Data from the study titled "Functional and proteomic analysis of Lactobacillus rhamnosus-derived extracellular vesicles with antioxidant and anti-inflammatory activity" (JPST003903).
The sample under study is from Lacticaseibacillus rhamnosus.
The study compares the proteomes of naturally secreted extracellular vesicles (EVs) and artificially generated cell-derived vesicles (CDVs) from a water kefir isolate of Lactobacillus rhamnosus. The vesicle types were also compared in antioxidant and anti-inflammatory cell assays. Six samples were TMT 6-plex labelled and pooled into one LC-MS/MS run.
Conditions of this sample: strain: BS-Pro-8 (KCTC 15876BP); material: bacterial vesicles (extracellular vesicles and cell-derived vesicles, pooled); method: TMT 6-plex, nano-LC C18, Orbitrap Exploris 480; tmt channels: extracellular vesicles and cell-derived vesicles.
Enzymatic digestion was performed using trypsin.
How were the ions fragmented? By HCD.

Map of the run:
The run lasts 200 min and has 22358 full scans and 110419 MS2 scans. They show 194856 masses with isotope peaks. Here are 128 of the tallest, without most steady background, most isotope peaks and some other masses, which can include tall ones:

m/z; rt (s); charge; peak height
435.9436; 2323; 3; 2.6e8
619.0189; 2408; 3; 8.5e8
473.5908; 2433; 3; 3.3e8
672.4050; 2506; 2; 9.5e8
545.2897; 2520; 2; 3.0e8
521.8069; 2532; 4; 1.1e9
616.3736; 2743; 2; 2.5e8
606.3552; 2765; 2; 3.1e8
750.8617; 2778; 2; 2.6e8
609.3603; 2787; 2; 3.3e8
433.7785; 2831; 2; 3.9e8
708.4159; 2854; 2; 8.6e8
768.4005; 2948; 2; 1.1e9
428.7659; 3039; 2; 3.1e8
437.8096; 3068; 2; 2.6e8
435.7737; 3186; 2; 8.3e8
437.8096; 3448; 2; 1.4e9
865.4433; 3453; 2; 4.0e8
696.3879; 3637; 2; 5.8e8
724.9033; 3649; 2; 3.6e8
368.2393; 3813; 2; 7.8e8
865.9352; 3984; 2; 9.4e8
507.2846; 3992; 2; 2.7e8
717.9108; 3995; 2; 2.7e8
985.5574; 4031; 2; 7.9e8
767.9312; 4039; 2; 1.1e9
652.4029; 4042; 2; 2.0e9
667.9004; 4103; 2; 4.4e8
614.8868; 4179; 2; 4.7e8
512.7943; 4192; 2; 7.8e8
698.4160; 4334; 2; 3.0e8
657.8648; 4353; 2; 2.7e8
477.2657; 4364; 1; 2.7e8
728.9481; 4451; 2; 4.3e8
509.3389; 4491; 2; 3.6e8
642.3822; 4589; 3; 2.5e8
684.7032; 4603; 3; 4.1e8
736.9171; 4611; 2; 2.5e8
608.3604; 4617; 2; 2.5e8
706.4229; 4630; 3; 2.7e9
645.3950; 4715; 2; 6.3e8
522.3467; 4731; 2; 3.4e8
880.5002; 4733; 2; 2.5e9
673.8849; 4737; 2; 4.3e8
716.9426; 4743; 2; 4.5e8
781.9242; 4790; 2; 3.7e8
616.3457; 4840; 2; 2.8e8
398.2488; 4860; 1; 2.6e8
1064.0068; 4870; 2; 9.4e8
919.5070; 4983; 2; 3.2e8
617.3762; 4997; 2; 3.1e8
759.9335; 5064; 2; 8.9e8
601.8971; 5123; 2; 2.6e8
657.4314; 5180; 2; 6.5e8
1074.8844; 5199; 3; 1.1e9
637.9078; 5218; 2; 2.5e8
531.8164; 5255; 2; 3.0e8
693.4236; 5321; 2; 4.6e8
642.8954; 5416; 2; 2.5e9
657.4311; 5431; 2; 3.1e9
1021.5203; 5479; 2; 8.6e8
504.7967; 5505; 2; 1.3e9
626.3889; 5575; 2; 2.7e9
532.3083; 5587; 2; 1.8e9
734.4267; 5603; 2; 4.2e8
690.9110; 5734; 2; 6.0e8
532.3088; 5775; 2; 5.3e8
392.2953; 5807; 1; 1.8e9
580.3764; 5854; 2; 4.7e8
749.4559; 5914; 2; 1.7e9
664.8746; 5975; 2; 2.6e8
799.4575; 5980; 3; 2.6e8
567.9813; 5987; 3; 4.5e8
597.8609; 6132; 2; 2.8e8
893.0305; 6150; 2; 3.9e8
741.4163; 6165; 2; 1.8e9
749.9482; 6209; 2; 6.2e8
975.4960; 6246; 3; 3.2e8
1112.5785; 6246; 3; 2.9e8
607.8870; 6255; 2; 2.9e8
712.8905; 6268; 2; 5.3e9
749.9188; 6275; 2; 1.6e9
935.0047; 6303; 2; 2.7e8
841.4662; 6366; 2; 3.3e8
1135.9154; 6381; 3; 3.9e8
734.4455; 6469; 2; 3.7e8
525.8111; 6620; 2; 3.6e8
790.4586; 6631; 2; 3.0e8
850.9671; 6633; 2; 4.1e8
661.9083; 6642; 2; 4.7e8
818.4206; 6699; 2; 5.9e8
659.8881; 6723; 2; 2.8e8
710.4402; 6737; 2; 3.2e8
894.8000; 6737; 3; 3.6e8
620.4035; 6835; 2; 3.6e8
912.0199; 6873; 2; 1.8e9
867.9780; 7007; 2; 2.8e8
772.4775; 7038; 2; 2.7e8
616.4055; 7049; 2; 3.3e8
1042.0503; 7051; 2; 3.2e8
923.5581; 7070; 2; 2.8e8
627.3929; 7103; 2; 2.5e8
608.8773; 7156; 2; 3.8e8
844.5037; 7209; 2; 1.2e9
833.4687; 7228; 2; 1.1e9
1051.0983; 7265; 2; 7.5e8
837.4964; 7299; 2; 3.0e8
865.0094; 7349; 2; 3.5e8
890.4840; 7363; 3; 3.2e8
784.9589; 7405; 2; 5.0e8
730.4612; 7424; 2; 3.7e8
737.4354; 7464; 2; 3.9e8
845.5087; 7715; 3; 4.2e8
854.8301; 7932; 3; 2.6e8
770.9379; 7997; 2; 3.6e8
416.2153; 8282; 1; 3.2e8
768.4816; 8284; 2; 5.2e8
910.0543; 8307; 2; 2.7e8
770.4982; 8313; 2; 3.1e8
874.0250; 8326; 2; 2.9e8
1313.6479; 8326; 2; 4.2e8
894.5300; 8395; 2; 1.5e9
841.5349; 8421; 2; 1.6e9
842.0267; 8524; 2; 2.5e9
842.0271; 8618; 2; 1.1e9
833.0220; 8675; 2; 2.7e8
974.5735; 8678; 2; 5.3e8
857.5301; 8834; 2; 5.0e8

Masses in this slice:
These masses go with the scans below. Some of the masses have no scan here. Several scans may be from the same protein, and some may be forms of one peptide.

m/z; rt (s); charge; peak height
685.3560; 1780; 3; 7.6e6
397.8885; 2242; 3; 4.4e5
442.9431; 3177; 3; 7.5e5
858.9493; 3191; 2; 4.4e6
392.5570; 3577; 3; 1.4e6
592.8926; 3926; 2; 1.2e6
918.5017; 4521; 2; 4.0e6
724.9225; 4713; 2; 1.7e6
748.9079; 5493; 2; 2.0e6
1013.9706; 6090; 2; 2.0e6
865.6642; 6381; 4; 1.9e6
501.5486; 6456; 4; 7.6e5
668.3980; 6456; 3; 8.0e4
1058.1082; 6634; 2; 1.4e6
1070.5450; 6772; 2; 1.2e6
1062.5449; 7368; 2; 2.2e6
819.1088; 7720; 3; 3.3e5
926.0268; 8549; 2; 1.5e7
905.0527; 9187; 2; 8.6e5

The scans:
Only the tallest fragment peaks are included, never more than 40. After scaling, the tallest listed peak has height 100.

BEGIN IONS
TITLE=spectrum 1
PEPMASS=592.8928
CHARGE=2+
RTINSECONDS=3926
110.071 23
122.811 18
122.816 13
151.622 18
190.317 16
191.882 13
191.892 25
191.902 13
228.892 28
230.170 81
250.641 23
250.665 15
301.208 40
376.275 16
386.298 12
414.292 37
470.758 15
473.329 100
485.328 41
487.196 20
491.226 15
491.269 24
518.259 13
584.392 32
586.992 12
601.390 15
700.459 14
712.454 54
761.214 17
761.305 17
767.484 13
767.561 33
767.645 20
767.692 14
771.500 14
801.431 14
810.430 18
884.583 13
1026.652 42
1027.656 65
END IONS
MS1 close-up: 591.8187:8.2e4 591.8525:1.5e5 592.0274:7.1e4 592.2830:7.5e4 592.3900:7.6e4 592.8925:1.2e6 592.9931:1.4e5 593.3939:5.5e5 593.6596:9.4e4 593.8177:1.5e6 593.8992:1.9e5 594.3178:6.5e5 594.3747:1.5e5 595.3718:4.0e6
Peptide: (+229.16)-ALAVQPK(+229.16) (confidence 99%)
From: ATP-binding cassette domain-containing protein (E6L36_04445, A0AB74IB96)
Annotation:
473.329 → y2
230.170 → cleaved tag
712.454 → b5
485.328 → b3
301.208 → b1
414.292 → b2
584.392 → b4
376.275 → y1
601.390 → y3
771.500 → y5
700.459 → y4
884.583 → y6
386.298 → a2

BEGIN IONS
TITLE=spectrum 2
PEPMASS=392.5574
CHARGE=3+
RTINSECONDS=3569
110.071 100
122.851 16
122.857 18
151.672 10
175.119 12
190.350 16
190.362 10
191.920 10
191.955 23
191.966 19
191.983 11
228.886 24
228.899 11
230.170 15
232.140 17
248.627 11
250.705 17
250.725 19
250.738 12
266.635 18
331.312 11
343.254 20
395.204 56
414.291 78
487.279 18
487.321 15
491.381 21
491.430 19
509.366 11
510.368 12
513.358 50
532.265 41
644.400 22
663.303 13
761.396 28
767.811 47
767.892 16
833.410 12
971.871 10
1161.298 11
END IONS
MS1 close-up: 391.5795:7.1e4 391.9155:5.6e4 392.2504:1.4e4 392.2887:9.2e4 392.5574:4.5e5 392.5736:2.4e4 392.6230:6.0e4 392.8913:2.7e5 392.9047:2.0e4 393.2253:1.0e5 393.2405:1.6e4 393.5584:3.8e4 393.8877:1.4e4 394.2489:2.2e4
Peptide: (+229.16)-IAVMHYGR (confidence 99%)
From: ATP-binding cassette domain-containing protein (E6L36_04445, A0AB74IB96)
Annotation:
110.071 → immonium H
414.291 → b2
395.204 → y3
513.358 → b3
532.265 → y4
644.400 → b4
343.254 → b1
266.635 → y4++
232.140 → y2
230.170 → cleaved tag
663.303 → y5
175.119 → y1
833.410 → y7

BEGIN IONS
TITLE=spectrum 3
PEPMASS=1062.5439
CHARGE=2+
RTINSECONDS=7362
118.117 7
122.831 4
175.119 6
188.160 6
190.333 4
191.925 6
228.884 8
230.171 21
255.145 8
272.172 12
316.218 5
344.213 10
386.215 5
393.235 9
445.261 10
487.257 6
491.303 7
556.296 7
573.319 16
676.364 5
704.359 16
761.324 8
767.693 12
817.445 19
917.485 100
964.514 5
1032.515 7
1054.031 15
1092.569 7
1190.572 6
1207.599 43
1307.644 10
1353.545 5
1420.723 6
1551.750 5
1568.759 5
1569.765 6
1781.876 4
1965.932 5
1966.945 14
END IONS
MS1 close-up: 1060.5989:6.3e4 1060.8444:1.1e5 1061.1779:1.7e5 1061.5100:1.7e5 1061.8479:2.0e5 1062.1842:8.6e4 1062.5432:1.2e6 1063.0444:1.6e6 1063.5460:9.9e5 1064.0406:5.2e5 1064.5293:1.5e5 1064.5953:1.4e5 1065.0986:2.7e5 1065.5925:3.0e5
Peptide: (+229.16)-NTQMIFQDPYASLNPR (confidence 99%)
From: ATP-binding cassette domain-containing protein (E6L36_04445, A0AB74IB96)
Annotation:
917.485 → y8
1207.599 → b8
230.171 → cleaved tag
817.445 → b5
704.359 → b4
573.319 → b3
1054.031 → prec-NH3++
272.172 → y2
344.213 → b1
1307.644 → y11
445.261 → b2
255.145 → y2-NH3
1032.515 → y9
1092.569 → b7
556.296 → b3-NH3
1420.723 → y12
175.119 → y1
1190.572 → b8-NH3
1551.750 → y13
964.514 → b6
676.364 → a4
316.218 → a1
386.215 → y3

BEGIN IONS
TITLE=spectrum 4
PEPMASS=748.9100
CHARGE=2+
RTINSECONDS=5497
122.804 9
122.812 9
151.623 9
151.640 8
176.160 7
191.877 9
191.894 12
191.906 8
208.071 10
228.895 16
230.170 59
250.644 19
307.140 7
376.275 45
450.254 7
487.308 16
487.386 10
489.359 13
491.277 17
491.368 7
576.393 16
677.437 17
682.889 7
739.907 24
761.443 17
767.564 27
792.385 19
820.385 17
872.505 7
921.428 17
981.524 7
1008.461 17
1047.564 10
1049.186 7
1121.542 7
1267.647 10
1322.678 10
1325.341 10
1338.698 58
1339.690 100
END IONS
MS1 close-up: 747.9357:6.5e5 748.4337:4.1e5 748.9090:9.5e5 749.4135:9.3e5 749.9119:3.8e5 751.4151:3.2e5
Peptide: (+229.16)-SETADSTSLK(+229.16) (confidence 40%) / none of these (confidence 60%)
From: Uncharacterized protein (BWR10_04695, A0AAX0K4D3), if the peptide is right
Annotation:
230.170 → cleaved tag
376.275 → y1
739.907 → prec-H2O++
792.385 → a6
1008.461 → b8
820.385 → b6
677.437 → y4
921.428 → b7
576.393 → y3
489.359 → y2
1121.542 → b9

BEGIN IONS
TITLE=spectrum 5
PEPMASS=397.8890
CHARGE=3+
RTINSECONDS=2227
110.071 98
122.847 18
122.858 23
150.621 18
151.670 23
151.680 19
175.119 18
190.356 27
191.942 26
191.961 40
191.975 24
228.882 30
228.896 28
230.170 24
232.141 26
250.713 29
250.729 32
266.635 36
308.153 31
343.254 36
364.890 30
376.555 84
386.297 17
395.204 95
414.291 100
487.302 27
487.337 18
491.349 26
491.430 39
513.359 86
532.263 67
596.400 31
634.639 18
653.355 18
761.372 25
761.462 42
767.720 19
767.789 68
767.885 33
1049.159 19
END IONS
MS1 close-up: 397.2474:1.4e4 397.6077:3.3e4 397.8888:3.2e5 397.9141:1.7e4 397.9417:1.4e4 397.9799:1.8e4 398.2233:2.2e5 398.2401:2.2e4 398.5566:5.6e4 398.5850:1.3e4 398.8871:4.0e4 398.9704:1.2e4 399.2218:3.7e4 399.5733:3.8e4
Relative to scan 2, the neutral mass is about 15.99 Da heavier. Recurring here: that scan's b1, b2, b3, y1, y2, y3, y4 and y4++.
Peptide: (+229.16)-IAVM(+15.99)HYGR (confidence 99%)
From: ATP-binding cassette domain-containing protein (E6L36_04445, A0AB74IB96)
Annotation:
414.291 → b2
110.071 → immonium H
395.204 → y3
513.359 → b3
376.555 → prec-CH4SO+++
532.263 → y4
343.254 → b1
266.635 → y4++
596.400 → b4-CH4SO
232.141 → y2
230.170 → cleaved tag
175.119 → y1
386.297 → a2

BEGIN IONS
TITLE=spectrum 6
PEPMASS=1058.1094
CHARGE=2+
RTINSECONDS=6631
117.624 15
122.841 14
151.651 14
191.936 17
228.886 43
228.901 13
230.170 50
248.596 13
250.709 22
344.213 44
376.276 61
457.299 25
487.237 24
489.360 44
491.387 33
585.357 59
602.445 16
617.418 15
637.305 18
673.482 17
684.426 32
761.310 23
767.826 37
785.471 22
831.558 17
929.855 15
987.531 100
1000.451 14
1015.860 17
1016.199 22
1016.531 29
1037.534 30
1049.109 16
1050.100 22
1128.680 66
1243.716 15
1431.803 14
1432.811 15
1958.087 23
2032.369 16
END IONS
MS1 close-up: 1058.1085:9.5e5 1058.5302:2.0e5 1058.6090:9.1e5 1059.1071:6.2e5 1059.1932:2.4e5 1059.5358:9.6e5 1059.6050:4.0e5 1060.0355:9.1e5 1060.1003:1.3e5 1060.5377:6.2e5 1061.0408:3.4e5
Peptide: (+229.16)-NIQVTSDPAESAAIIK(+229.16) (confidence 99%)
From: FAD-binding oxidoreductase (CYJ91_13250, A0AAP8IXN4)
Annotation:
987.531 → b7
1128.680 → y9
376.276 → y1
585.357 → b3
230.170 → cleaved tag
489.360 → y2
344.213 → b1
684.426 → b4
457.299 → b2
785.471 → b5
673.482 → y4
831.558 → y6
1049.109 → prec-H2O++
602.445 → y3
1243.716 → y10
1432.811 → y12 13C
1431.803 → y12

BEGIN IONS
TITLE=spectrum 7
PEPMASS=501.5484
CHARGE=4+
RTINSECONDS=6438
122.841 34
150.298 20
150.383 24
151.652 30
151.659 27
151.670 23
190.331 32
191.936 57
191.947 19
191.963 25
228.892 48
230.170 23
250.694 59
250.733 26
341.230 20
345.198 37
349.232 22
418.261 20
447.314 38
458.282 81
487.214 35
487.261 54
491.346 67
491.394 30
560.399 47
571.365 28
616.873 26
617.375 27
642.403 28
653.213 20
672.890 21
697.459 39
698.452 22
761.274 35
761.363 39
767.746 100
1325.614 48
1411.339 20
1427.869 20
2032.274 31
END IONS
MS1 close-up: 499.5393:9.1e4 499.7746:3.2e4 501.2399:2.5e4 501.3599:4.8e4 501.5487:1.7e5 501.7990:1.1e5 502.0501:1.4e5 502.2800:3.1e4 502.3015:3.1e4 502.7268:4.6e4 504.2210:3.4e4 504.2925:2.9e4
Peptide: (+229.16)-DIIAEGIDIHHLAK(+229.16) (confidence 99%)
From: ATP-binding cassette domain-containing protein (E6L36_04445, A0AB74IB96)
Annotation:
458.282 → b2
560.399 → y3
697.459 → y4
447.314 → y2
345.198 → b1
642.403 → b4
571.365 → b3
617.375 → y9++ 13C
616.873 → y9++
230.170 → cleaved tag
349.232 → y4++

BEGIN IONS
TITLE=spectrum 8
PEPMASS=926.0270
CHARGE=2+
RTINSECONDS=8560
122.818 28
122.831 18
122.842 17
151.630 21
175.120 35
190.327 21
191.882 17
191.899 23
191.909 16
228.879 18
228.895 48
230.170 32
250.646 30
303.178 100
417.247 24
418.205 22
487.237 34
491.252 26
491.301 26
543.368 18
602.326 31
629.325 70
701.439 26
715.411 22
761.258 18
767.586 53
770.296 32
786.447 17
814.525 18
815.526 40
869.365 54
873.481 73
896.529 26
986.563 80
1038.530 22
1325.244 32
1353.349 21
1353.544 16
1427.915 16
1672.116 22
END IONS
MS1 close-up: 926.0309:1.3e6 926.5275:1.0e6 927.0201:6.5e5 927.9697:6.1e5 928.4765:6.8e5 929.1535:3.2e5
Peptide: (+229.16)-SLLSAIPVPDPDIER (confidence 90%)
From: ATP-binding cassette domain-containing protein (E6L36_04445, A0AB74IB96)
Annotation:
629.325 → y5
175.120 → y1
230.170 → cleaved tag
602.326 → y11-H2O++
701.439 → b5
417.247 → y3
543.368 → b3
814.525 → b6

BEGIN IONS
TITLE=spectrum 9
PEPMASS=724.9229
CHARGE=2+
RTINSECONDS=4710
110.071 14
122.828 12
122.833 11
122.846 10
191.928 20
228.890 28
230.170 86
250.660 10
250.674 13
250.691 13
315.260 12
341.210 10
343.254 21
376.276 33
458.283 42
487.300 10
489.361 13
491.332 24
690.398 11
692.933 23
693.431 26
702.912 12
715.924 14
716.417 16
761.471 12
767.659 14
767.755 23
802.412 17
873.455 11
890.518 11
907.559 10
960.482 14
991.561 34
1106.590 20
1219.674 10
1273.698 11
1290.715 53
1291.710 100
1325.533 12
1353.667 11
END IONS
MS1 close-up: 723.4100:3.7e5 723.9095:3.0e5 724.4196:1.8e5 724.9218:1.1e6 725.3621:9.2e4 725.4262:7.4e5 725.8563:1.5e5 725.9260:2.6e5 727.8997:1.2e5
Peptide: (+229.16)-LDTGGEASLK(+229.16) (confidence 99%)
From: FAD-binding oxidoreductase (CYJ91_13250, A0AAP8IXN4)
Annotation:
230.170 → cleaved tag
458.283 → b2
991.561 → y8
376.276 → y1
343.254 → b1
1106.590 → y9
802.412 → b6
716.417 → prec-NH3++
715.924 → prec-H2O++
960.482 → b8
489.361 → y2
315.260 → a1
890.518 → y7
873.455 → b7

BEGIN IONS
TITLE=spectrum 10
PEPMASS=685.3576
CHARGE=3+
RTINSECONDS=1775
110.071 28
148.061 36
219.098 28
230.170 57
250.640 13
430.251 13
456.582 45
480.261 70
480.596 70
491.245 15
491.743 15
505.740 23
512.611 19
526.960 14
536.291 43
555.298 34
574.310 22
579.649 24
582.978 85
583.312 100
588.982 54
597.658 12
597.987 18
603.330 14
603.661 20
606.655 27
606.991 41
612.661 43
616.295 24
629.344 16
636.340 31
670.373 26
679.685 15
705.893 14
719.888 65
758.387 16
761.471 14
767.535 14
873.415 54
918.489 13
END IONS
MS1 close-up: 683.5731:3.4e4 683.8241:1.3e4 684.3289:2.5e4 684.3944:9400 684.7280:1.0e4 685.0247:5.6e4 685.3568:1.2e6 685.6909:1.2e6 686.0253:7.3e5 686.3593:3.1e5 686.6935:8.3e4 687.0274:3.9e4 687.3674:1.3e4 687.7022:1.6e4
Peptide: (+229.16)-AEAQEDHK(+229.16)APAGTAAE (confidence 99%)
From: ATP-binding cassette domain-containing protein (E6L36_04445, A0AB74IB96)
Annotation:
719.888 → b9++
230.170 → cleaved tag
873.415 → b6
148.061 → y1
219.098 → y2
110.071 → immonium H
616.295 → y7
505.740 → b7++
758.387 → b5
629.344 → b4
679.685 → prec-NH3+++
430.251 → b2
918.489 → b14++

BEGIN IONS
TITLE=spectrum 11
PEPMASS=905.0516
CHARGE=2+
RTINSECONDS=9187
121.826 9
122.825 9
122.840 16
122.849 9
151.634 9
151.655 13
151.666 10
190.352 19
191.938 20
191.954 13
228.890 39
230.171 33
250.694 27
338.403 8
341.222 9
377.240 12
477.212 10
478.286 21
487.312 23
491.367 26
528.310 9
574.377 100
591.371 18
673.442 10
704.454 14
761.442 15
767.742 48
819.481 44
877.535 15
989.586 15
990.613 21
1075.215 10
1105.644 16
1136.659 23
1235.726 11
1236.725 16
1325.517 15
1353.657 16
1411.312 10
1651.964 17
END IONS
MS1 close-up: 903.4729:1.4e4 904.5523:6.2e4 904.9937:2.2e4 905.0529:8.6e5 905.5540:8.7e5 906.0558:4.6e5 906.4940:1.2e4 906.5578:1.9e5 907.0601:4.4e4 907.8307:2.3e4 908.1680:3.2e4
Peptide: (+229.16)-FTLIDLGFVPTK(+229.16) (confidence 99%)
From: Cysteine desulfurase (BWR10_06200, A0A0D6UB62)
Annotation:
574.377 → y3
819.481 → b5
230.171 → cleaved tag
1136.659 → b8
990.613 → y7
478.286 → b2
591.371 → b3
1105.644 → y8
1236.725 → b9 13C
877.535 → y6
989.586 → b7
704.454 → b4
377.240 → b1
1235.726 → b9
673.442 → y4

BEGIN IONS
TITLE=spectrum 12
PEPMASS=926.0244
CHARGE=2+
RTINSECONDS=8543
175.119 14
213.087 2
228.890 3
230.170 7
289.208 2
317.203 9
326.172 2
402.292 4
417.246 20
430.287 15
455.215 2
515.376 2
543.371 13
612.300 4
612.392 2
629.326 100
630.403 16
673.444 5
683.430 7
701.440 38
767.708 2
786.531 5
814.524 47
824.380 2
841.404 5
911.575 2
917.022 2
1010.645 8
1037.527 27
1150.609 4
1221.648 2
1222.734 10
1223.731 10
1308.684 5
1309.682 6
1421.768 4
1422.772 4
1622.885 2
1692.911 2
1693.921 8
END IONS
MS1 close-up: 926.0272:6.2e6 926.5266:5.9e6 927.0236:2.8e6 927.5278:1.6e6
The same precursor as scan 8 and at about the same time. Shared peaks include that scan's b3, b5, b6, y1, y3 and y5.
Peptide: (+229.16)-SLLSAIPVPDPDIER (confidence 99%)
From: ATP-binding cassette domain-containing protein (E6L36_04445, A0AB74IB96)
Annotation:
629.326 → y5
814.524 → b6
701.440 → b5
1037.527 → y9
417.246 → y3
630.403 → b4
430.287 → b2
175.119 → y1
543.371 → b3
1223.731 → b10 13C
1222.734 → b10
317.203 → b1
1010.645 → b8
683.430 → b5-H2O
230.170 → cleaved tag
1309.682 → y12 13C
786.531 → a6
673.444 → a5
841.404 → y7
1308.684 → y12
402.292 → a2
1150.609 → y10
612.300 → y5-NH3
1422.772 → y13 13C
1421.768 → y13
326.172 → internal PDI
455.215 → internal PDIE
1221.648 → y11
213.087 → internal PD
515.376 → a3
911.575 → b7
917.022 → prec-H2O++
824.380 → y7-NH3
612.392 → b4-H2O
289.208 → a1

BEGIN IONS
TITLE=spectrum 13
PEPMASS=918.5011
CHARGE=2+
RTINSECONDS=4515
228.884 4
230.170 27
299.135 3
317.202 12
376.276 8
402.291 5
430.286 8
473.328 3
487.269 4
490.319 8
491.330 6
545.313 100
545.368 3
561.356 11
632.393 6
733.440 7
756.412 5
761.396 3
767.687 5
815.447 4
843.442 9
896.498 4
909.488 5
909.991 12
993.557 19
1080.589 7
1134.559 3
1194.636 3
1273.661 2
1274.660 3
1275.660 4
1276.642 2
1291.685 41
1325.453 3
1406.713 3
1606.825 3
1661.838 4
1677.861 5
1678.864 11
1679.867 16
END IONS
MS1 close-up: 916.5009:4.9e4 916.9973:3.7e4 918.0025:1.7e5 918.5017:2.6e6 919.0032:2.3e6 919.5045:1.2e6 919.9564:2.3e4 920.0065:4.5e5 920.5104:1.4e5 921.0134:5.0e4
Peptide: (+229.16)-SLDPNSPYTAANK(+229.16) (confidence 99%)
From: Cysteine desulfurase (BWR10_06200, A0A0D6UB62)
Annotation:
545.313 → b3
1291.685 → y10
230.170 → cleaved tag
993.557 → y7
909.991 → prec-NH3++
317.202 → b1
561.356 → y3
843.442 → b6
376.276 → y1
430.286 → b2
490.319 → y2
1080.589 → y8
733.440 → y5
632.393 → y4
909.488 → prec-H2O++
756.412 → b5
402.291 → a2
1275.660 → y10-NH3 13C
815.447 → a6
896.498 → y6
1274.660 → y10-NH3
1194.636 → y9
299.135 → internal PNS
1406.713 → y11

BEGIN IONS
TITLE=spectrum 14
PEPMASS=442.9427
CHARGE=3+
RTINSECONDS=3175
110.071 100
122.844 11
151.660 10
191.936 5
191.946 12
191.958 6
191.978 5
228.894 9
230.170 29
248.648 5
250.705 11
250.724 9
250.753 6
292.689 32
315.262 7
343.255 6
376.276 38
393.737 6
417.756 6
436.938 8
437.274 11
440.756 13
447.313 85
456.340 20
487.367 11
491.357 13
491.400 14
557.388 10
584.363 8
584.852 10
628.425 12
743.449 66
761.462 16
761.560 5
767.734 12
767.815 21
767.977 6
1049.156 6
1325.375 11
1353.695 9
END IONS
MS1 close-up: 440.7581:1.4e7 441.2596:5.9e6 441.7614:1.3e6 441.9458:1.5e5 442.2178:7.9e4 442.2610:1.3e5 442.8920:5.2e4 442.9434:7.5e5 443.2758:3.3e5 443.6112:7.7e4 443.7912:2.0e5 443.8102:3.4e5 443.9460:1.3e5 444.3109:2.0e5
Peptide: (+229.16)-ILTADHAK(+229.16) (confidence 99%)
From: FAD-binding oxidoreductase (CYJ91_13250, A0AAP8IXN4)
Annotation:
110.071 → immonium H
447.313 → y2
743.449 → b5
376.276 → y1
292.689 → y3++
230.170 → cleaved tag
456.340 → b2
440.756 → b6++
628.425 → b4
437.274 → prec-NH3+++
557.388 → b3
436.938 → prec-H2O+++
584.363 → y3
315.262 → a1
343.255 → b1

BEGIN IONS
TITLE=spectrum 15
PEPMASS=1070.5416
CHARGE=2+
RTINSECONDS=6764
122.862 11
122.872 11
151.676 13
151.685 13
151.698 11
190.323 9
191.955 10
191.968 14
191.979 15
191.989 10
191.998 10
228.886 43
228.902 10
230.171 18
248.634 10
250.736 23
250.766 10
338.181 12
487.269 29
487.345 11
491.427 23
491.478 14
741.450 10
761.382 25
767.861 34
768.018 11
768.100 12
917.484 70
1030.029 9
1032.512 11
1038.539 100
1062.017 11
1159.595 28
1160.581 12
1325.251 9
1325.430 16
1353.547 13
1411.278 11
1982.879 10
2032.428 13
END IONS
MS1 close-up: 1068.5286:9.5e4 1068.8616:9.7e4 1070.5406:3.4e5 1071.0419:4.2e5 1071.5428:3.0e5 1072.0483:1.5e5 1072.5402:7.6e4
Peptide: (+229.16)-NTQM(+15.99)IFQDPYASLNPR (confidence 60%) / none of these (confidence 40%)
From: ATP-binding cassette domain-containing protein (E6L36_04445, A0AB74IB96), if the peptide is right
Annotation:
1038.539 → prec-CH4SO++
917.484 → y8
1159.595 → b8-CH4SO
230.171 → cleaved tag
1160.581 → y10
1062.017 → prec-NH3++
1032.512 → y9

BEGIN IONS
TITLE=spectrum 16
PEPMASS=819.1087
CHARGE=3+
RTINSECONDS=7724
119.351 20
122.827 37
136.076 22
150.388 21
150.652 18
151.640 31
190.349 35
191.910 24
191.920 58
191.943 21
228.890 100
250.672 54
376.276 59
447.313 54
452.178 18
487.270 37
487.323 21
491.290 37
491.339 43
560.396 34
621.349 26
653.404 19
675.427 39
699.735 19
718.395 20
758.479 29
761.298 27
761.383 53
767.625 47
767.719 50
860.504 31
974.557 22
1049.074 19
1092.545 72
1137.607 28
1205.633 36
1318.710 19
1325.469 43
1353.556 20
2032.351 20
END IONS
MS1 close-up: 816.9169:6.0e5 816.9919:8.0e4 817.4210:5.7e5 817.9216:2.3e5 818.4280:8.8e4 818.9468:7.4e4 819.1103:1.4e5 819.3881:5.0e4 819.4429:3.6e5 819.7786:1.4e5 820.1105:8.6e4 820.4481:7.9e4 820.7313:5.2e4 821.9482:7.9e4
Peptide: (+229.16)-LYDPTSGEILYNGQDIAK(+229.16) (confidence 99%)
From: ATP-binding cassette domain-containing protein (E6L36_04445, A0AB74IB96)
Annotation:
1092.545 → b8
376.276 → y1
447.313 → y2
675.427 → y4
1205.633 → b9
560.396 → y3
860.504 → y6
1137.607 → y8
621.349 → b3
974.557 → y7
136.076 → immonium Y
718.395 → b4
1318.710 → b10

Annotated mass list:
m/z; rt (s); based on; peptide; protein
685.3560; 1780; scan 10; (+229.16)-AEAQEDHK(+229.16)APAGTAAE; ATP-binding cassette domain-containing protein (A0AB74IB96)
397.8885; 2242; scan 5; (+229.16)-IAVM(+15.99)HYGR; ATP-binding cassette domain-containing protein (A0AB74IB96)
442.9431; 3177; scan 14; (+229.16)-ILTADHAK(+229.16); FAD-binding oxidoreductase (A0AAP8IXN4)
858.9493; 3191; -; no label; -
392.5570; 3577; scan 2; (+229.16)-IAVMHYGR; ATP-binding cassette domain-containing protein (A0AB74IB96)
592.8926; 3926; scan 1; (+229.16)-ALAVQPK(+229.16); ATP-binding cassette domain-containing protein (A0AB74IB96)
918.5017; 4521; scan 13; (+229.16)-SLDPNSPYTAANK(+229.16); Cysteine desulfurase (A0A0D6UB62)
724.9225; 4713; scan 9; (+229.16)-LDTGGEASLK(+229.16); FAD-binding oxidoreductase (A0AAP8IXN4)
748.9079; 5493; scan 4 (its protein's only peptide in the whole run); (+229.16)-SETADSTSLK(+229.16) (only a guess); Uncharacterized protein (A0AAX0K4D3), if the peptide is right (rests on one peptide)
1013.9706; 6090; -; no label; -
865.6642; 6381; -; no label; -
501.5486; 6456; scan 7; (+229.16)-DIIAEGIDIHHLAK(+229.16); ATP-binding cassette domain-containing protein (A0AB74IB96)
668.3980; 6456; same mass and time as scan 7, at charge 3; (+229.16)-DIIAEGIDIHHLAK(+229.16); ATP-binding cassette domain-containing protein (A0AB74IB96)
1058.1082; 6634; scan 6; (+229.16)-NIQVTSDPAESAAIIK(+229.16); FAD-binding oxidoreductase (A0AAP8IXN4)
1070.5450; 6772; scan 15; (+229.16)-NTQM(+15.99)IFQDPYASLNPR (uncertain); ATP-binding cassette domain-containing protein (A0AB74IB96), if the peptide is right
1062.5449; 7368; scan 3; (+229.16)-NTQMIFQDPYASLNPR; ATP-binding cassette domain-containing protein (A0AB74IB96)
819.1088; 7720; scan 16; (+229.16)-LYDPTSGEILYNGQDIAK(+229.16); ATP-binding cassette domain-containing protein (A0AB74IB96)
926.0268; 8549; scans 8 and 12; (+229.16)-SLLSAIPVPDPDIER; ATP-binding cassette domain-containing protein (A0AB74IB96)
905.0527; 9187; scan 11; (+229.16)-FTLIDLGFVPTK(+229.16); Cysteine desulfurase (A0A0D6UB62)

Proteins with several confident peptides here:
- Scans 1, 2, 3, 5, 7, 8, 10, 12 and 16: 7 peptides of ATP-binding cassette domain-containing protein (E6L36_04445, A0AB74IB96). These scans cover residues 64-81, 95-110, 115-128, 171-177, 228-235, 256-270 and 312-327 of its 327 residues. Scan 15 may belong here too.
- Scans 6, 9 and 14: 3 peptides of FAD-binding oxidoreductase (CYJ91_13250, A0AAP8IXN4). These scans cover residues 290-299 and 304-327 of its 464 residues.
- Scans 11 and 13: 2 peptides of Cysteine desulfurase (BWR10_06200, A0A0D6UB62). These scans cover residues 25-36 and 45-57 of its 113 residues.